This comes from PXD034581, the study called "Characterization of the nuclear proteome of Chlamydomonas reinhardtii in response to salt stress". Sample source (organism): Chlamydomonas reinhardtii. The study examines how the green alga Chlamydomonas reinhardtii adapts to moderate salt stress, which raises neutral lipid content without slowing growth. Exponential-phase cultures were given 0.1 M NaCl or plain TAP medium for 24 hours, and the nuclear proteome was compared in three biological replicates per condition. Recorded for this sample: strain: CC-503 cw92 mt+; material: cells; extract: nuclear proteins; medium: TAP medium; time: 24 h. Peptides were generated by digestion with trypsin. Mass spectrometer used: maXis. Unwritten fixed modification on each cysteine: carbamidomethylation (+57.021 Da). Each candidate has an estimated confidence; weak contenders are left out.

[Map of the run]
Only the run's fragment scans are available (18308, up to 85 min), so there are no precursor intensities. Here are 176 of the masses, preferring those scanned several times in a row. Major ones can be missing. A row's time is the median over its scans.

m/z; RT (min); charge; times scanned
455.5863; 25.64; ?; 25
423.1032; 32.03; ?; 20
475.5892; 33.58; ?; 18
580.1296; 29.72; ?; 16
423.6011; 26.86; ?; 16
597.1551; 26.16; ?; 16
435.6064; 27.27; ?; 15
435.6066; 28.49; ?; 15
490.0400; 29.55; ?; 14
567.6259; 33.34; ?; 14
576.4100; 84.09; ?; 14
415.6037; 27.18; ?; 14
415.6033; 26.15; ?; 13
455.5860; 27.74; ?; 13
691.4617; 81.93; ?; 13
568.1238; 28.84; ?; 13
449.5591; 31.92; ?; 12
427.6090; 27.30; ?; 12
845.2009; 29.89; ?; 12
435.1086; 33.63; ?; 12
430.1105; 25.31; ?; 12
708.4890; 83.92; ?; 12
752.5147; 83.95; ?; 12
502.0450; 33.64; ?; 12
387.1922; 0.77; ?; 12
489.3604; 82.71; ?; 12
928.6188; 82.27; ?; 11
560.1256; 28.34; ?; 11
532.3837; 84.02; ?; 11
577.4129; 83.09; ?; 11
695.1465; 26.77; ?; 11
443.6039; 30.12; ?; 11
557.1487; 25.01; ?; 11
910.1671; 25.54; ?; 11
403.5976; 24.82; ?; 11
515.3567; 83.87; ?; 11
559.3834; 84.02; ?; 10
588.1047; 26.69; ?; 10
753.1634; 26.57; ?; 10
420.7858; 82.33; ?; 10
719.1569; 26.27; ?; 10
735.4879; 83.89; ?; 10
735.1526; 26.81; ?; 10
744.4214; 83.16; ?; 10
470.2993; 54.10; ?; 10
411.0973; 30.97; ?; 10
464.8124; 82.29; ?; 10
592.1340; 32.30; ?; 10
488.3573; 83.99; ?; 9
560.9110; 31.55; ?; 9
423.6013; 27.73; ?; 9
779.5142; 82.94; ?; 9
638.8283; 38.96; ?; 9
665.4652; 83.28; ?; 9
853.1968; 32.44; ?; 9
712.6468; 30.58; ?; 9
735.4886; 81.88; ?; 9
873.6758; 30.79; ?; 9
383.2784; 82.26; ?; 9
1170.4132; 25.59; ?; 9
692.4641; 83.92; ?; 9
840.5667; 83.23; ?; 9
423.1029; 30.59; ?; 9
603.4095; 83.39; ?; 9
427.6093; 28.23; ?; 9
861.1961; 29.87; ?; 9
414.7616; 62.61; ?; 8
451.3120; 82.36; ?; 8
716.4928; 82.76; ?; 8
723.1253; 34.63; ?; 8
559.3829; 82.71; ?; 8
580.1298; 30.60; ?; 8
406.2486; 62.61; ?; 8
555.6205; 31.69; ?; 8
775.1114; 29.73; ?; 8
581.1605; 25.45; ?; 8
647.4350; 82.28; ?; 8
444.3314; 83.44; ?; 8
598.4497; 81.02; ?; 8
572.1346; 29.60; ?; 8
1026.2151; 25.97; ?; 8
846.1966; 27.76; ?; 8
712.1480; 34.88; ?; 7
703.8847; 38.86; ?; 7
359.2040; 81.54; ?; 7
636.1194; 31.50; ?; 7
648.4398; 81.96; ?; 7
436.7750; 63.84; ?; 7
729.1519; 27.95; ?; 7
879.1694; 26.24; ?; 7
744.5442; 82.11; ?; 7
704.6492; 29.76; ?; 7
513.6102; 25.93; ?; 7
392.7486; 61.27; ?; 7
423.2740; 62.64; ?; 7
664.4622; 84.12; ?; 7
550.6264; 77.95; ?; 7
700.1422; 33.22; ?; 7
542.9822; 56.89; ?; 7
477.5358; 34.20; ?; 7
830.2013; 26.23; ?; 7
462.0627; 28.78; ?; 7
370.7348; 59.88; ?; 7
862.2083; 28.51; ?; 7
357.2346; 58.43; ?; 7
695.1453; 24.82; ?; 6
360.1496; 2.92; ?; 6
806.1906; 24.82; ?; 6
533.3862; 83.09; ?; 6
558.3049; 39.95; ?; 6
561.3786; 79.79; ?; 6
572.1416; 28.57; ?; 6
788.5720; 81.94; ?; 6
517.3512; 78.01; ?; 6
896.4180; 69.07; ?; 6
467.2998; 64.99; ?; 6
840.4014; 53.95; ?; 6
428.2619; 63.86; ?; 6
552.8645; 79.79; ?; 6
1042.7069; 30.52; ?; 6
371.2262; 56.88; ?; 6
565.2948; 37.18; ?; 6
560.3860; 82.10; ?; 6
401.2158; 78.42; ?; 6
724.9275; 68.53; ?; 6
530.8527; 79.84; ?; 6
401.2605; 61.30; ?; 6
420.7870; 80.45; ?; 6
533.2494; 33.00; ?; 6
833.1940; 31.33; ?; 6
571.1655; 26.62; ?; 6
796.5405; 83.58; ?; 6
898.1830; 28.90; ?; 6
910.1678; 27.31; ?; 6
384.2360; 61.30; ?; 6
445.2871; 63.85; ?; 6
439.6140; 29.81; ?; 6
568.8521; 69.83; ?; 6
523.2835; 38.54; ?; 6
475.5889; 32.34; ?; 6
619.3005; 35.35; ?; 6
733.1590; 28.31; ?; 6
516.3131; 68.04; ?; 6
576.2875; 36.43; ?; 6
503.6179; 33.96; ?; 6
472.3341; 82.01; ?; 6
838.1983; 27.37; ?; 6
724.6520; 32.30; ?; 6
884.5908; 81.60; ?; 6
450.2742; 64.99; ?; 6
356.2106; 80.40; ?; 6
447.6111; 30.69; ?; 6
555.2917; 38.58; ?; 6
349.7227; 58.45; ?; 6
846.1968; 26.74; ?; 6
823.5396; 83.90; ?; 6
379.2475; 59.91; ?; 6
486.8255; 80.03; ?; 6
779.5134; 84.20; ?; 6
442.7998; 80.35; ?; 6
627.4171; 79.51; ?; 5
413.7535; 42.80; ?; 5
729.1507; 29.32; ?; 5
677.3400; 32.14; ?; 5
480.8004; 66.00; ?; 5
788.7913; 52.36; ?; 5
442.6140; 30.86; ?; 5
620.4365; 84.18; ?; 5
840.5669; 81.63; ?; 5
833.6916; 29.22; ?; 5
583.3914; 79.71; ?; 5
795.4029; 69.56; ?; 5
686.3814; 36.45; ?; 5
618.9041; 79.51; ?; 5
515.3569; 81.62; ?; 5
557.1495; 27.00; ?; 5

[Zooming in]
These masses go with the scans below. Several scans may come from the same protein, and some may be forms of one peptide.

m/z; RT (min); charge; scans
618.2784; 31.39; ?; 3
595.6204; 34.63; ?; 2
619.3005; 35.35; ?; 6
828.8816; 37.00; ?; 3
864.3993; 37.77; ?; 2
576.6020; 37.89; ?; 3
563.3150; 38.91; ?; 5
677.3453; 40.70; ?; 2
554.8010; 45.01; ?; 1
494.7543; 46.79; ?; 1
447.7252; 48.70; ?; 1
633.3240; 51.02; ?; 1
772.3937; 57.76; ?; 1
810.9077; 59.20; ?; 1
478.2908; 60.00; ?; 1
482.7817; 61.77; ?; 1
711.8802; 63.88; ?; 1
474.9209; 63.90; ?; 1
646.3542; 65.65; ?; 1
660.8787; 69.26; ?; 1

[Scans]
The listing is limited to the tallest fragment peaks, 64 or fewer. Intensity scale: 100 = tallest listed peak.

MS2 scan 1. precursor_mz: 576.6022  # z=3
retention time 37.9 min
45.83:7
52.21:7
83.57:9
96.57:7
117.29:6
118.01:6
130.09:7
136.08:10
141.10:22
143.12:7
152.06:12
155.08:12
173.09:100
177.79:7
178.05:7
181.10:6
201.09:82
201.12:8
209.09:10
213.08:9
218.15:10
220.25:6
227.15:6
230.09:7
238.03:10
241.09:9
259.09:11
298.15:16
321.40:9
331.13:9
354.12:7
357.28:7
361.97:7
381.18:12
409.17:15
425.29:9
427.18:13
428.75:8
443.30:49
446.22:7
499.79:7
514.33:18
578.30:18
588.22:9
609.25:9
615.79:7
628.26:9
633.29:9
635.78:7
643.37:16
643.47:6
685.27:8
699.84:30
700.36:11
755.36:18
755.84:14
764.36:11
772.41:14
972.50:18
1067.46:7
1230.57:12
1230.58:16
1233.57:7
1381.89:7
ID: AEEPAEEAEEEAPKAK
Probability correct: 99%
Source protein: Nop domain-containing protein (CHLRE_10g441400v5, A0A2K3DAI9)
Ions assigned:
130.09,y1-NH3+
173.09,a2+
201.09,b2+
201.12,y2-NH3+
218.15,y2+
259.09,internal EE
409.17,b4-H2O+
427.18,b4+
443.30,y4+
514.33,y5+
609.25,b6-H2O+
615.79,y11++
643.37,y6+
699.84,y13++
755.36,y14-H2O++
755.84,b14++
764.36,y14++
772.41,y7+
972.50,y9+
1230.58,y11+

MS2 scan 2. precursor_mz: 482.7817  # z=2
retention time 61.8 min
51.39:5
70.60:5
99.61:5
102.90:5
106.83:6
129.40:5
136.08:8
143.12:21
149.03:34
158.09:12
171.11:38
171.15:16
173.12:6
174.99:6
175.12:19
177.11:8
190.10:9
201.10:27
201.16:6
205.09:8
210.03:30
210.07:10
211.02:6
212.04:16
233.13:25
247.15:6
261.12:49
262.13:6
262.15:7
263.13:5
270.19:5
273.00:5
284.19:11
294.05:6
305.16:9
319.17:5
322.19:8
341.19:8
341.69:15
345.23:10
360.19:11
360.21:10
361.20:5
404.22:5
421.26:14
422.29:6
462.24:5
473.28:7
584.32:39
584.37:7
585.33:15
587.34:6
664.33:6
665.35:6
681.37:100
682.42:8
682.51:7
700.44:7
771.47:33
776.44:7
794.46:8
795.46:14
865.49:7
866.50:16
ID: VALPYVFR
Probability correct: 99%
Source protein: DNA-directed RNA polymerase subunit beta (CHLRE_07g322176v5, A0A2K3DJ39)
Ions assigned:
136.08,imm Y
143.12,a2+
158.09,y1-NH3+
171.11,b2+
175.12,y1+
284.19,b3+
305.16,y2-NH3+
322.19,y2+
341.19,y5++
360.19,internal PYV
404.22,y3-NH3+
421.26,y3+
473.28,internal LPYV
584.32,y4+
664.33,y5-NH3+
681.37,y5+
794.46,y6+
865.49,y7+

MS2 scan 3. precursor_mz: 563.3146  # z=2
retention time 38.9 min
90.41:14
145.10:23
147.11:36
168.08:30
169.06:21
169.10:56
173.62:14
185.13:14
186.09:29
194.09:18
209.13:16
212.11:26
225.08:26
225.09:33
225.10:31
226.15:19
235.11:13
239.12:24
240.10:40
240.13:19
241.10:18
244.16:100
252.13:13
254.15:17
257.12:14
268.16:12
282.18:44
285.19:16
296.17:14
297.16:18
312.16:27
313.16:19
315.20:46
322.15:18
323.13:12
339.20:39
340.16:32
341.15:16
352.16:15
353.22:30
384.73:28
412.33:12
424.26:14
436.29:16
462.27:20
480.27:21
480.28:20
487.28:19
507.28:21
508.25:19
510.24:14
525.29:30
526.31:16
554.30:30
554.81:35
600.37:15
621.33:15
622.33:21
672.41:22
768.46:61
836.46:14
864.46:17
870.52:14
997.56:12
ID: QGATPALATAPK
Probability correct: 99%
Source protein: Nop domain-containing protein (CHLRE_10g441400v5, A0A2K3DAI9)
Ions assigned:
147.11,y1+
168.08,b2-H2O+
169.06,b2-NH3+
169.10,internal PA
185.13,internal AL
186.09,b2+
239.12,b3-H2O+
240.10,b3-NH3+
244.16,y2+
257.12,b3+
315.20,y3+
340.16,b4-H2O+
341.15,b4-NH3+
384.73,y8++
487.28,y5+
508.25,b6-H2O+
554.30,precursor-H2O++
600.37,y6+
621.33,b7-H2O+
622.33,b7-NH3+
768.46,y8+
864.46,b10-H2O+
997.56,y11+

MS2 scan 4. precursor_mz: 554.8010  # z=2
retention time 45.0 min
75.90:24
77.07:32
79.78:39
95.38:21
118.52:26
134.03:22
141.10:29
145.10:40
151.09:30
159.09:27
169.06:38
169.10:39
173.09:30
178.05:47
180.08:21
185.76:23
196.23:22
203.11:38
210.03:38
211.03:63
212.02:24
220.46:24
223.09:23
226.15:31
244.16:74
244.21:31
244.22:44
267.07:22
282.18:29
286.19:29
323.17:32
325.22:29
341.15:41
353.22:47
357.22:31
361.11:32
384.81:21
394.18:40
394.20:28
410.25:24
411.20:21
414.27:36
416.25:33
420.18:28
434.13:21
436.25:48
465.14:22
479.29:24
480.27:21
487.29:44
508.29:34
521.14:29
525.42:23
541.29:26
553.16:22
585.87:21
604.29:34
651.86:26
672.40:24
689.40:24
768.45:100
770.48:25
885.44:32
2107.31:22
Compared with scan 3, the neutral mass is about 17.03 Da lighter. The peaks in common include scan 3's y2+, y5+ and y8+. Moved by the same mass: that scan's b2+ to 169.06.
ID: [Gln->pyro-Glu]-QGATPALATAPK
Probability correct: 90%
Source protein: Nop domain-containing protein (CHLRE_10g441400v5, A0A2K3DAI9)
Ions assigned:
169.06,b2+
244.16,y2+
341.15,b4+
416.25,y4+
420.18,b5-H2O+
487.29,y5+
604.29,b7-H2O+
768.45,y8+

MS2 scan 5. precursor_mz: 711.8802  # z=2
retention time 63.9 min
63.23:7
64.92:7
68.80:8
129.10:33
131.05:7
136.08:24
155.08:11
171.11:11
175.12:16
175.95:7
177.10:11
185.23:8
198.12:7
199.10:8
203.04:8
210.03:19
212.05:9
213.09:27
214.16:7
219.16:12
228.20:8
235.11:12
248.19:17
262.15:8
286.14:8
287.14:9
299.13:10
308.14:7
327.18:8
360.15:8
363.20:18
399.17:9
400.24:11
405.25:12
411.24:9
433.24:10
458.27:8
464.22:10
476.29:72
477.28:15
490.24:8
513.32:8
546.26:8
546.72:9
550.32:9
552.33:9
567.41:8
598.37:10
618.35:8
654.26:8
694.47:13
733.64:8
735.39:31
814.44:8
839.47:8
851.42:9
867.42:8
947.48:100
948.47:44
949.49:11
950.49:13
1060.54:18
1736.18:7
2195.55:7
ID: AYKIPDWFLNR
Probability correct: 95%
Source protein: Small ribosomal subunit protein uS13 (RPS18, P49202)
Ions assigned:
136.08,imm Y
175.12,y1+
235.11,b2+
363.20,b3+
399.17,internal PDW
405.25,internal YKI
458.27,b4-H2O+
476.29,b4+
735.39,y5+
947.48,y7+
1060.54,y8+

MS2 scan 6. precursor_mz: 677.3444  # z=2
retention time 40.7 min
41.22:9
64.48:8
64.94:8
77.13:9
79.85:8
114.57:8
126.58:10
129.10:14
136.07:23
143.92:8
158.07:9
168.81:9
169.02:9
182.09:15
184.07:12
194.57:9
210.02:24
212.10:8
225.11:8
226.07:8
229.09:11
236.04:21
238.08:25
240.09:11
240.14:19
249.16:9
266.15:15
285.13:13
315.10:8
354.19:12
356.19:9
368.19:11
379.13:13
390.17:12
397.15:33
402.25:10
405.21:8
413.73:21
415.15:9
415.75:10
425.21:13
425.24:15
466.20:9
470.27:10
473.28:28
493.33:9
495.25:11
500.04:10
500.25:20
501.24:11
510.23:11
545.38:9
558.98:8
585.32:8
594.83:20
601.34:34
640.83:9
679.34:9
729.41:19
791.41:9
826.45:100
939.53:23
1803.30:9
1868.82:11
ID: GGGGGELPQQANIR
Probability correct: 99%
Source protein: DNA-directed RNA polymerase subunit beta (CHLRE_07g322176v5, A0A2K3DJ39)
Ions assigned:
229.09,b4+
397.15,b6-H2O+
402.25,y3+
413.73,y7++
415.15,b6+
425.21,internal PQQA
470.27,y8++
473.28,y4+
510.23,b7-H2O+
601.34,y5+
729.41,y6+
826.45,y7+
939.53,y8+

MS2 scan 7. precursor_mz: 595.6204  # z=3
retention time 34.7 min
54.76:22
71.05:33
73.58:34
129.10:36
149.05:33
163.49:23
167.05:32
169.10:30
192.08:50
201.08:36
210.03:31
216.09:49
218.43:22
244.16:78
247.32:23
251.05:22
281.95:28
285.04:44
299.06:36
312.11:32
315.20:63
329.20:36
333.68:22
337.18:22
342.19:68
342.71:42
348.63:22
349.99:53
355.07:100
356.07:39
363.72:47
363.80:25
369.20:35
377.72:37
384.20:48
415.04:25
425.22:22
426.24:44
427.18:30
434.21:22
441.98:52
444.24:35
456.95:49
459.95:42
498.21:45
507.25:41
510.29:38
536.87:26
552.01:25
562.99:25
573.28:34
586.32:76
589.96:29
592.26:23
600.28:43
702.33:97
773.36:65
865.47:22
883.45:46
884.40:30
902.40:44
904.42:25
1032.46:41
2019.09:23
ID: KKAEEPAEEAEEEAPK
Probability correct: 99%
Source protein: Nop domain-containing protein (CHLRE_10g441400v5, A0A2K3DAI9)
Ions assigned:
129.10,b2++
244.16,y2+
315.20,y3+
333.68,b6-NH3++
342.19,b6++
369.20,b7-NH3++
426.24,y4-H2O+
427.18,internal AEEP
444.24,y4+
498.21,internal PAEEA
573.28,y5+
586.32,b5+
600.28,y11++
702.33,y6+
773.36,y7+
883.45,b8+
884.40,y8-H2O+
902.40,y8+

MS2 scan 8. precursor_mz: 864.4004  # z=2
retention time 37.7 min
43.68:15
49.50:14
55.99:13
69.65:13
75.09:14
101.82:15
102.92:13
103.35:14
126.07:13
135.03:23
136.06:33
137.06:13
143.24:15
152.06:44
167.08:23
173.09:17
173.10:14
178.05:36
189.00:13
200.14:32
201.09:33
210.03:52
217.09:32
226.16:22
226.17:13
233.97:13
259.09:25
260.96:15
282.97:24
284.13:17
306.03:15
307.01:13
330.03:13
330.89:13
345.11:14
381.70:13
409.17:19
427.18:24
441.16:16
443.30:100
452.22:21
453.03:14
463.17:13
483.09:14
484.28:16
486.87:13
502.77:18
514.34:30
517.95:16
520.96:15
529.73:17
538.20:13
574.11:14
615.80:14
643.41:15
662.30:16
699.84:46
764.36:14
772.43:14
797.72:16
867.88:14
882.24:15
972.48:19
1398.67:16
Same neutral mass as scan 1, in a different charge state and at about the same time. Recurring here: that scan's b4+, y4+, y5+, y7+, y9+, y11++, y13++ and y14++.
ID: AEEPAEEAEEEAPKAK
Probability correct: 99%
Source protein: Nop domain-containing protein (CHLRE_10g441400v5, A0A2K3DAI9)
Ions assigned:
173.09,a2+
201.09,b2+
409.17,b4-H2O+
427.18,b4+
443.30,y4+
514.34,y5+
615.80,y11++
699.84,y13++
764.36,y14++
772.43,y7+
972.48,y9+
1398.67,y13+

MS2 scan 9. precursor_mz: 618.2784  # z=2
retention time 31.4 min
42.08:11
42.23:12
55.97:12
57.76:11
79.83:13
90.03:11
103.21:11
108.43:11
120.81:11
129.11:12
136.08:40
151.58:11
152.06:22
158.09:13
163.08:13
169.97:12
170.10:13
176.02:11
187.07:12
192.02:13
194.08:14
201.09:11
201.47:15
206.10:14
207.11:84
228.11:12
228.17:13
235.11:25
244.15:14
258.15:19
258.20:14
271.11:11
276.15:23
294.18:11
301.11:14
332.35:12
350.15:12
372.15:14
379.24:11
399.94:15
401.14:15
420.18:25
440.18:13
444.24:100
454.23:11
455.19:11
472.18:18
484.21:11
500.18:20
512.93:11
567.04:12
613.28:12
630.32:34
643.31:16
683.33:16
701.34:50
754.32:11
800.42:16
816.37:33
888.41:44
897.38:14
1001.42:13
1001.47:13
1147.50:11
ID: AYNADADAPAEK
Probability correct: 99%
Source protein: Nop domain-containing protein (CHLRE_10g441400v5, A0A2K3DAI9)
Ions assigned:
207.11,a2+
235.11,b2+
258.15,y2-H2O+
276.15,y2+
301.11,internal NAD
420.18,b4+
444.24,y4+
613.28,y6-NH3+
630.32,y6+
683.33,y7-H2O+
701.34,y7+
816.37,y8+
1001.47,y10+
1147.50,y11-NH3+

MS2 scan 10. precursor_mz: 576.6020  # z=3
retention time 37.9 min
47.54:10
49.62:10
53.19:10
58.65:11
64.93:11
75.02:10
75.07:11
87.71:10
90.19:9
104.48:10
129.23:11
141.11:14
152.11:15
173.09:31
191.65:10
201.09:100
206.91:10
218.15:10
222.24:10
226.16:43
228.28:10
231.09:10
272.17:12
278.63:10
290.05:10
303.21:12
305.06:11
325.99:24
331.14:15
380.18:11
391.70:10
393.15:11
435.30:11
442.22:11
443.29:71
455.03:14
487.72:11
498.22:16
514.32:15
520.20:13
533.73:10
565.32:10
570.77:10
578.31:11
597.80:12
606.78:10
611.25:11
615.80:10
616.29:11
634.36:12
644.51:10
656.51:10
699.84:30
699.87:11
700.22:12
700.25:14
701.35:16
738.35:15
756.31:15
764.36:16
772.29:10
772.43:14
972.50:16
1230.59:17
Same precursor as scan 1 and at about the same time. Recurring here: that scan's y2+, y4+, y7+, y9+, y11+, y11++, y13++ and y14++.
ID: AEEPAEEAEEEAPKAK
Probability correct: 90%
Source protein: Nop domain-containing protein (CHLRE_10g441400v5, A0A2K3DAI9)
Ions assigned:
173.09,a2+
201.09,b2+
218.15,y2+
442.22,y8-H2O++
443.29,y4+
498.22,b5+
606.78,y11-H2O++
615.80,y11++
699.84,y13++
756.31,b7+
764.36,y14++
772.43,y7+
972.50,y9+
1230.59,y11+

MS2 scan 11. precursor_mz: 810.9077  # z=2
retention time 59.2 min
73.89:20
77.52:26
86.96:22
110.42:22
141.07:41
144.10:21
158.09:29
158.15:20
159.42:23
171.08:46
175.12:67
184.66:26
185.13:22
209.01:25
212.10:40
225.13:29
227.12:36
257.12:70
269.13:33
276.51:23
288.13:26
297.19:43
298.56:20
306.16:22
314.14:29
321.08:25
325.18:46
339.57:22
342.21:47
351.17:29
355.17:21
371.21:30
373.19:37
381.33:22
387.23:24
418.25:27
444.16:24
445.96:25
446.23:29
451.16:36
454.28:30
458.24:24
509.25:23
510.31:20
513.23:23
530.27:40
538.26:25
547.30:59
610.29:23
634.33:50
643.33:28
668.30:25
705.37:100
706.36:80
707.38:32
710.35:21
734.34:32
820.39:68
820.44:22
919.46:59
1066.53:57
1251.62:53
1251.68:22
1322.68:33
ID: GGALAGQFVDASPFQR
Probability correct: 95%
Source protein: DNA-directed RNA polymerase subunit beta (CHLRE_07g322176v5, A0A2K3DJ39)
Ions assigned:
158.09,a3+
175.12,y1+
257.12,internal AGQ
373.19,internal PFQ
530.27,y4-NH3+
538.26,b7-NH3+
547.30,y4+
634.33,y5+
705.37,y6+
820.39,y7+
919.46,y8+
1066.53,y9+
1251.62,y11+

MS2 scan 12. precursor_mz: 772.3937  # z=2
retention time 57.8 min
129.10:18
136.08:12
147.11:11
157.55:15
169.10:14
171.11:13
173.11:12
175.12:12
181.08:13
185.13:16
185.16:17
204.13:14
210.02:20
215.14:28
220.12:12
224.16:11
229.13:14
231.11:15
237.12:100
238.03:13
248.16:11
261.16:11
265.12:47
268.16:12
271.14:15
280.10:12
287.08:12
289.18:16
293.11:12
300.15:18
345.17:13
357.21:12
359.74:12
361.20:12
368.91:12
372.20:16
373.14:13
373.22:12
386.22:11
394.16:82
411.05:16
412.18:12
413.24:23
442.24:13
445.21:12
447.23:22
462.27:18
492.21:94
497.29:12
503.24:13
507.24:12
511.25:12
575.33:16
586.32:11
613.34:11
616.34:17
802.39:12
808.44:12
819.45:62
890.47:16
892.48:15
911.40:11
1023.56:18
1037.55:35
ID: TYEIFAPFKGTGGR
Probability correct: 99%
Source protein: Pherophorin domain-containing protein (CHLRE_06g258800v5, A0A2K3DMI5)
Ions assigned:
136.08,imm Y
175.12,y1+
237.12,a2+
265.12,b2+
372.20,y4-H2O+
373.22,internal PFK
394.16,b3+
447.23,y5+
507.24,b4+
575.33,y6+
819.45,y8+
890.47,y9+
1037.55,y10+

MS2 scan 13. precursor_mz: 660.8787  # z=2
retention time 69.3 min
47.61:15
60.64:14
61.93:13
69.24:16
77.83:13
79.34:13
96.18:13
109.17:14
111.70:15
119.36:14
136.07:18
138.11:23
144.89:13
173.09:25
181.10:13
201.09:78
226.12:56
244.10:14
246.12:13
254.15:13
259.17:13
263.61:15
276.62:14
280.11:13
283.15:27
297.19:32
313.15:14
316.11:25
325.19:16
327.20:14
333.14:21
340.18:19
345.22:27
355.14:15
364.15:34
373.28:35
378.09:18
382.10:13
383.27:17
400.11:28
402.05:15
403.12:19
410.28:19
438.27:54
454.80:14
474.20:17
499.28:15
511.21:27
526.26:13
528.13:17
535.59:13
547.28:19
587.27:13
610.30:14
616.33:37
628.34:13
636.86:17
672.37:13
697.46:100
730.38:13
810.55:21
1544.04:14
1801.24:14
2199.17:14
ID: AEYFIPAGVLLK
Probability correct: 90%
Source protein: DNA-directed RNA polymerase subunit beta (CHLRE_07g322176v5, A0A2K3DJ39)
Ions assigned:
136.07,imm Y
173.09,a2+
201.09,b2+
226.12,internal PAG
325.19,internal PAGV
364.15,b3+
373.28,y3+
383.27,internal GVLL
438.27,internal PAGVL
697.46,y7+
810.55,y8+

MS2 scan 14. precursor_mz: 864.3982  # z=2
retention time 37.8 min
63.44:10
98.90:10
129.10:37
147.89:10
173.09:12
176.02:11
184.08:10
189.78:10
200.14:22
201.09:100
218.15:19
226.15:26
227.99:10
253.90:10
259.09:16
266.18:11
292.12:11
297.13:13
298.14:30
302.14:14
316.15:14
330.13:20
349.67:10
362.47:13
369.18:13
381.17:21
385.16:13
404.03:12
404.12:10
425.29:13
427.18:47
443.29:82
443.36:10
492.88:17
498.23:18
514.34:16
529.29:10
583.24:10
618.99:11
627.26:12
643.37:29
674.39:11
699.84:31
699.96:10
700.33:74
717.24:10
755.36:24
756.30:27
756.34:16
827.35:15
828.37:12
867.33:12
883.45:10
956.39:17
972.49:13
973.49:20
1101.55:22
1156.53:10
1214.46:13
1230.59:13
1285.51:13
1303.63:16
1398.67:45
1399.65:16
The same neutral mass as scan 10, in a different charge state and at about the same time. Recurring here: scan 10's b2+, b5+, b7+, y2+, y4+, y9+, y11+ and y13++.
ID: AEEPAEEAEEEAPKAK
Probability correct: 99%
Source protein: Nop domain-containing protein (CHLRE_10g441400v5, A0A2K3DAI9)
Ions assigned:
129.10,y1-H2O+
173.09,a2+
200.14,y2-H2O+
201.09,b2+
218.15,y2+
226.15,internal PK
298.14,internal EPA
302.14,a3+
330.13,b3+
425.29,y4-H2O+
427.18,b4+
443.29,y4+
498.23,b5+
514.34,y5+
627.26,b6+
643.37,y6+
699.84,y13++
755.36,y14-H2O++
756.30,b7+
827.35,b8+
883.45,y8-H2O+
956.39,b9+
972.49,y9+
1101.55,y10+
1214.46,b11+
1230.59,y11+
1285.51,b12+
1398.67,y13+

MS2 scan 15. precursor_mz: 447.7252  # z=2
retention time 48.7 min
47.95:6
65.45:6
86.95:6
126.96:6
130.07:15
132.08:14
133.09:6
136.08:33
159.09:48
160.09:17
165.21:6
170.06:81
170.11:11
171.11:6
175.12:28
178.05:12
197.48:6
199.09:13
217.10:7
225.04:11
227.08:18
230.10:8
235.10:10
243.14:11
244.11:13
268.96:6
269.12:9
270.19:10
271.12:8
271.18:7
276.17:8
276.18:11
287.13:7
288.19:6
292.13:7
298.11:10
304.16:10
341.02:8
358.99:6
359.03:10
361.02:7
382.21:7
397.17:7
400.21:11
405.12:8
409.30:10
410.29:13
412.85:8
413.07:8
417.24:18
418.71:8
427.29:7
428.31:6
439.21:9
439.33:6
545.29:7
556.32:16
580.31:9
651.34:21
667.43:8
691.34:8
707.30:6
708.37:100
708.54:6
ID: WGAYLER
Probability correct: 99%
Source protein: DNA-directed RNA polymerase subunit beta (CHLRE_07g322176v5, A0A2K3DJ39)
Ions assigned:
136.08,imm Y
159.09,imm W
175.12,y1+
244.11,b2+
287.13,y2-NH3+
292.13,internal GAY
304.16,y2+
400.21,y3-NH3+
417.24,y3+
439.21,precursor-NH3++
580.31,y4+
651.34,y5+
691.34,y6-NH3+
708.37,y6+

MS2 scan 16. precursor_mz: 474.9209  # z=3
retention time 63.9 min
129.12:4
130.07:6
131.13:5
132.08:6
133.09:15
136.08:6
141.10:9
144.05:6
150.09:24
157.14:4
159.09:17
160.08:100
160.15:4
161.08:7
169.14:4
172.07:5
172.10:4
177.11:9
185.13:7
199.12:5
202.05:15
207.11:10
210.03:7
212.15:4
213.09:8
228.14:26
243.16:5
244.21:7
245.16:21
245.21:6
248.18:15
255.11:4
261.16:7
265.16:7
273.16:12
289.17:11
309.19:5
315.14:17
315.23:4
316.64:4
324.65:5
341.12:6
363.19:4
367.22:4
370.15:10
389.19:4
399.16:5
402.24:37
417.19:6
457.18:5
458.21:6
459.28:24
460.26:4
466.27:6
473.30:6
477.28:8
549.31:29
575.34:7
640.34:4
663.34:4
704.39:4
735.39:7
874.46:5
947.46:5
ID: AYKIPDWFLNR
Probability correct: 98%
Source protein: Small ribosomal subunit protein uS13 (RPS18, P49202)
Ions assigned:
136.08,imm Y
159.09,imm W
207.11,a2+
402.24,y3+
549.31,y4+
735.39,y5+
947.46,y7+

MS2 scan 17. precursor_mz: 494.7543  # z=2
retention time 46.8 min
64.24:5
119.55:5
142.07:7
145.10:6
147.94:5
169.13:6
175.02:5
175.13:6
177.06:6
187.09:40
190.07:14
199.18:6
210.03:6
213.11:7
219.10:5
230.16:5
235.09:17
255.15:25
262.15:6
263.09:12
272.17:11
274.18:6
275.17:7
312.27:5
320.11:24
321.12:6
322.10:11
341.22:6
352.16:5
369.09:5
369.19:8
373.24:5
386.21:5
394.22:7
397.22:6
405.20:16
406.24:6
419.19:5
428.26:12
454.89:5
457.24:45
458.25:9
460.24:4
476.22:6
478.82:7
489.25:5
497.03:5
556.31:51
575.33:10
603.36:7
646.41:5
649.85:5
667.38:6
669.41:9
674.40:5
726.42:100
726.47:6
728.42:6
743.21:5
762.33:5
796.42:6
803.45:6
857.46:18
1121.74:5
ID: MMGIVANPR
Probability correct: 99%
Source protein: Small ribosomal subunit protein uS13 (RPS18, P49202)
Ions assigned:
235.09,a2+
255.15,y2-NH3+
263.09,b2+
272.17,y2+
320.11,b3+
341.22,internal GIVA
369.19,y3-NH3+
386.21,y3+
457.24,y4+
556.31,y5+
669.41,y6+
726.42,y7+
857.46,y8+

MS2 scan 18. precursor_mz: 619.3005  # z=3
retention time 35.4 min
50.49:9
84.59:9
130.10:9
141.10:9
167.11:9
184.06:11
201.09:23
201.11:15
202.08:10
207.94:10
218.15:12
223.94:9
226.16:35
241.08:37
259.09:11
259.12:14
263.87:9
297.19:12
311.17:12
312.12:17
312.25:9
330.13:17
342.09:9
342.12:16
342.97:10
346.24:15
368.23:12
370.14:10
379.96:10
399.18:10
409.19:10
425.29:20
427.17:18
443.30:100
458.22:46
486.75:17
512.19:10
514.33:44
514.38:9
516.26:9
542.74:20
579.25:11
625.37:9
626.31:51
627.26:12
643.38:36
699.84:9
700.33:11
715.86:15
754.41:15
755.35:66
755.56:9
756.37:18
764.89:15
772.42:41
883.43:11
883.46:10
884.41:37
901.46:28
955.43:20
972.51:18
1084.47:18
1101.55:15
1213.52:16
Against scan 8, the neutral mass is about 128.09 Da heavier. Shared peaks include scan 8's y4+, y5+, y7+ and y13++.
ID: KAEEPAEEAEEEAPKAK
Probability correct: 99%
Source protein: Nop domain-containing protein (CHLRE_10g441400v5, A0A2K3DAI9)
Ions assigned:
201.09,internal AE
218.15,y2+
226.16,internal PK
241.08,internal EE-H2O
259.09,internal EE
311.17,b3-H2O+
346.24,y3+
368.23,internal APKA
425.29,y4-H2O+
443.30,y4+
458.22,b4+
486.75,y9++
514.33,y5+
542.74,b10++
625.37,y6-H2O+
626.31,b6+
627.26,internal PAEEAE
643.38,y6+
699.84,y13++
754.41,y7-H2O+
755.35,b7+
772.42,y7+
883.46,y8-H2O+
884.41,b8+
901.46,y8+
955.43,b9+
972.51,y9+
1084.47,b10+
1101.55,y10+
1213.52,b11+

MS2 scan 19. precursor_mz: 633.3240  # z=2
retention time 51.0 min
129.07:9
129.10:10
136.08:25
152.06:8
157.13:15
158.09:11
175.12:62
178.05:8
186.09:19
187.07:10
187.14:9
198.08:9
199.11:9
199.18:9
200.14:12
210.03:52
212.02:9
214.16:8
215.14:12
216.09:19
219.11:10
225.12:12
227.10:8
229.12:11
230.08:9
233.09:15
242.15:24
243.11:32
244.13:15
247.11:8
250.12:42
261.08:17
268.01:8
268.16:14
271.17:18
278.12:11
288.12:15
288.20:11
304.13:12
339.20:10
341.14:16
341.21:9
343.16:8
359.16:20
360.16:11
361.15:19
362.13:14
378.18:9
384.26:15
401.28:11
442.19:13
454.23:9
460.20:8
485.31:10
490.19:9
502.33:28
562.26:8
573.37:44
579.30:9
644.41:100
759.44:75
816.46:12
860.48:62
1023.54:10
ID: GANYTDAATLIR
Probability correct: 99%
Source protein: DNA-directed RNA polymerase subunit beta (CHLRE_07g322176v5, A0A2K3DJ39)
Ions assigned:
129.07,b2+
136.08,imm Y
158.09,y1-NH3+
175.12,y1+
186.09,internal AN
187.07,internal DA
187.14,internal TL-CO
215.14,internal TL
243.11,b3+
244.13,internal AAT
271.17,y2-NH3+
288.12,internal TDA
288.20,y2+
359.16,internal TDAA
384.26,y3-NH3+
401.28,y3+
485.31,y4-NH3+
490.19,b5-NH3+
502.33,y4+
573.37,y5+
644.41,y6+
759.44,y7+
860.48,y8+
1023.54,y9+

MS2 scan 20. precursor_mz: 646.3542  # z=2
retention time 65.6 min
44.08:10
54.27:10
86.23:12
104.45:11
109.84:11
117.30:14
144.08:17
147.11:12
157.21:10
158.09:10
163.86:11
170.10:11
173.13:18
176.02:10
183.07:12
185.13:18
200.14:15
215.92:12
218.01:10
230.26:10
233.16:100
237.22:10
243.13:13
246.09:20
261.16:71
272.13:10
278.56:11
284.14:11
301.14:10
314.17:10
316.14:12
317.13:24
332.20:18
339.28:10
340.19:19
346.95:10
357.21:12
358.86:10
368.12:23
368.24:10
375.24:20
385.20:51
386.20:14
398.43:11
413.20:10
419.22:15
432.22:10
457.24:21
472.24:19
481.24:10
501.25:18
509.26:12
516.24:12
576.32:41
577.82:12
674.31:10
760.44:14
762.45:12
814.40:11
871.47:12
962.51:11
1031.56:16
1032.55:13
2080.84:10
ID: FLAAELAAMNIK
Probability correct: 75%
Alternative assignments: other [25%]
Source protein: DNA-directed RNA polymerase subunit beta (CHLRE_07g322176v5, A0A2K3DJ39), if the peptide is right
Ions assigned:
147.11,y1+
233.16,a2+
261.16,b2+
272.13,internal AAE
314.17,internal AEL
317.13,internal AMN
332.20,b3+
357.21,y3-NH3+
576.32,y5+
760.44,y7+
871.47,y8-H2O+
1031.56,y10+

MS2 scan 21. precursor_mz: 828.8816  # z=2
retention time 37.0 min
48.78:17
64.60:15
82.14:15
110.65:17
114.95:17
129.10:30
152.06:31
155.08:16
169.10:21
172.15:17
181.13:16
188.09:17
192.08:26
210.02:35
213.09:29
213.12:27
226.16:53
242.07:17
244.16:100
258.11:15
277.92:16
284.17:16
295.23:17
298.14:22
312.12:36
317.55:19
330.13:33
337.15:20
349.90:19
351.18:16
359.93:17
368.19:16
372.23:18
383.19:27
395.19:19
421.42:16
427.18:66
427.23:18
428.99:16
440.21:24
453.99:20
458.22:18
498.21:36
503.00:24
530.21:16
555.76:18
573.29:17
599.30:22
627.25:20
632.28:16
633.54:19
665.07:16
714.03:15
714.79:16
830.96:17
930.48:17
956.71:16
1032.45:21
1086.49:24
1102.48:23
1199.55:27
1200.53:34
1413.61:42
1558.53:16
Compared with scan 7, the neutral mass is about 128.09 Da lighter. Shared peaks include that scan's y2+ and y5+. Moved by the same mass: that scan's b5+ to 458.22 (b4+ here).
ID: KAEEPAEEAEEEAPK
Probability correct: 90%
Source protein: Nop domain-containing protein (CHLRE_10g441400v5, A0A2K3DAI9)
Ions assigned:
172.15,a2+
226.16,y2-H2O+
244.16,y2+
440.21,b4-H2O+
458.22,b4+
573.29,y5+
1102.48,y10+
1199.55,y11+
1413.61,b13+

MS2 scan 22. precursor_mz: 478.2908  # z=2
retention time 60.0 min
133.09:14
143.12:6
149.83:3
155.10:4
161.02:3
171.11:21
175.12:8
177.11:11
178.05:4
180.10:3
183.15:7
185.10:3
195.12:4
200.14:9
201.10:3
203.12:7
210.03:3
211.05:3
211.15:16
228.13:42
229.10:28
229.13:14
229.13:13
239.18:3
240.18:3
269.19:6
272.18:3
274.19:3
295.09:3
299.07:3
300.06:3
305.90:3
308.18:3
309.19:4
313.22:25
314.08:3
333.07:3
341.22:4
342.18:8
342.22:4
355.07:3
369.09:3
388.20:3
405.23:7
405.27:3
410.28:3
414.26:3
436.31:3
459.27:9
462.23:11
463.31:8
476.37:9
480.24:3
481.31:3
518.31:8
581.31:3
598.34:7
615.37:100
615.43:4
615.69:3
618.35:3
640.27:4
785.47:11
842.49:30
ID: LGGLPIMVR
Probability correct: 99%
Source protein: DNA-directed RNA polymerase subunit beta (CHLRE_07g322176v5, A0A2K3DJ39)
Ions assigned:
143.12,a2+
171.11,b2+
175.12,y1+
183.15,internal LP-CO
200.14,a3+
211.15,internal LP
228.13,b3+
274.19,y2+
308.18,y5++
313.22,a4+
341.22,b4+
342.18,internal PIM
388.20,y3-NH3+
405.23,y3+
518.31,y4+
598.34,y5-NH3+
615.37,y5+
785.47,y7+
842.49,y8+

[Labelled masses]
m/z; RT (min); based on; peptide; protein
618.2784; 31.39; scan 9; AYNADADAPAEK; Nop domain-containing protein (A0A2K3DAI9)
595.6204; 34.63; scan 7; KKAEEPAEEAEEEAPK; Nop domain-containing protein (A0A2K3DAI9)
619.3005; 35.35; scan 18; KAEEPAEEAEEEAPKAK; Nop domain-containing protein (A0A2K3DAI9)
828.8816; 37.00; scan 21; KAEEPAEEAEEEAPK; Nop domain-containing protein (A0A2K3DAI9)
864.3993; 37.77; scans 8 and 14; AEEPAEEAEEEAPKAK; Nop domain-containing protein (A0A2K3DAI9)
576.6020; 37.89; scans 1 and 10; AEEPAEEAEEEAPKAK; Nop domain-containing protein (A0A2K3DAI9)
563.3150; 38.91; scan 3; QGATPALATAPK; Nop domain-containing protein (A0A2K3DAI9)
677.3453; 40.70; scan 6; GGGGGELPQQANIR; DNA-directed RNA polymerase subunit beta (A0A2K3DJ39)
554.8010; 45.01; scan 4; [Gln->pyro-Glu]-QGATPALATAPK; Nop domain-containing protein (A0A2K3DAI9)
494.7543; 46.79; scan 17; MMGIVANPR; RPS18
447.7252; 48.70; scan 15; WGAYLER; DNA-directed RNA polymerase subunit beta (A0A2K3DJ39)
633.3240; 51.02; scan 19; GANYTDAATLIR; DNA-directed RNA polymerase subunit beta (A0A2K3DJ39)
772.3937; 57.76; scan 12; TYEIFAPFKGTGGR; Pherophorin domain-containing protein (A0A2K3DMI5)
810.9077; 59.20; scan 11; GGALAGQFVDASPFQR; DNA-directed RNA polymerase subunit beta (A0A2K3DJ39)
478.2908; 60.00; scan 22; LGGLPIMVR; DNA-directed RNA polymerase subunit beta (A0A2K3DJ39)
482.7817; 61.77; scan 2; VALPYVFR; DNA-directed RNA polymerase subunit beta (A0A2K3DJ39)
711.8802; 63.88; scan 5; AYKIPDWFLNR; RPS18
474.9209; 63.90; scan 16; AYKIPDWFLNR; RPS18
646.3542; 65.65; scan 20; FLAAELAAMNIK (uncertain); DNA-directed RNA polymerase subunit beta (A0A2K3DJ39), if the peptide is right
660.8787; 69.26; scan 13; AEYFIPAGVLLK; DNA-directed RNA polymerase subunit beta (A0A2K3DJ39)

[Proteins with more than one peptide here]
- Scans 1, 3, 4, 7, 8, 9, 10, 14, 18 and 21: 6 peptides of Nop domain-containing protein (CHLRE_10g441400v5, A0A2K3DAI9). These scans cover residues 423-446 and 454-471 of its 508 residues.
- Scans 2, 6, 11, 13, 15, 19 and 22: 7 peptides of DNA-directed RNA polymerase subunit beta (CHLRE_07g322176v5, A0A2K3DJ39). These scans cover residues 151-159, 219-230, 260-271, 753-766, 834-849, 862-868 and 1022-1029 of its 1047 residues. Scan 20 may belong here too.
- Scans 5, 16 and 17: 2 peptides of Small ribosomal subunit protein uS13 (RPS18, P49202). These scans cover residues 68-87 of its 153 residues.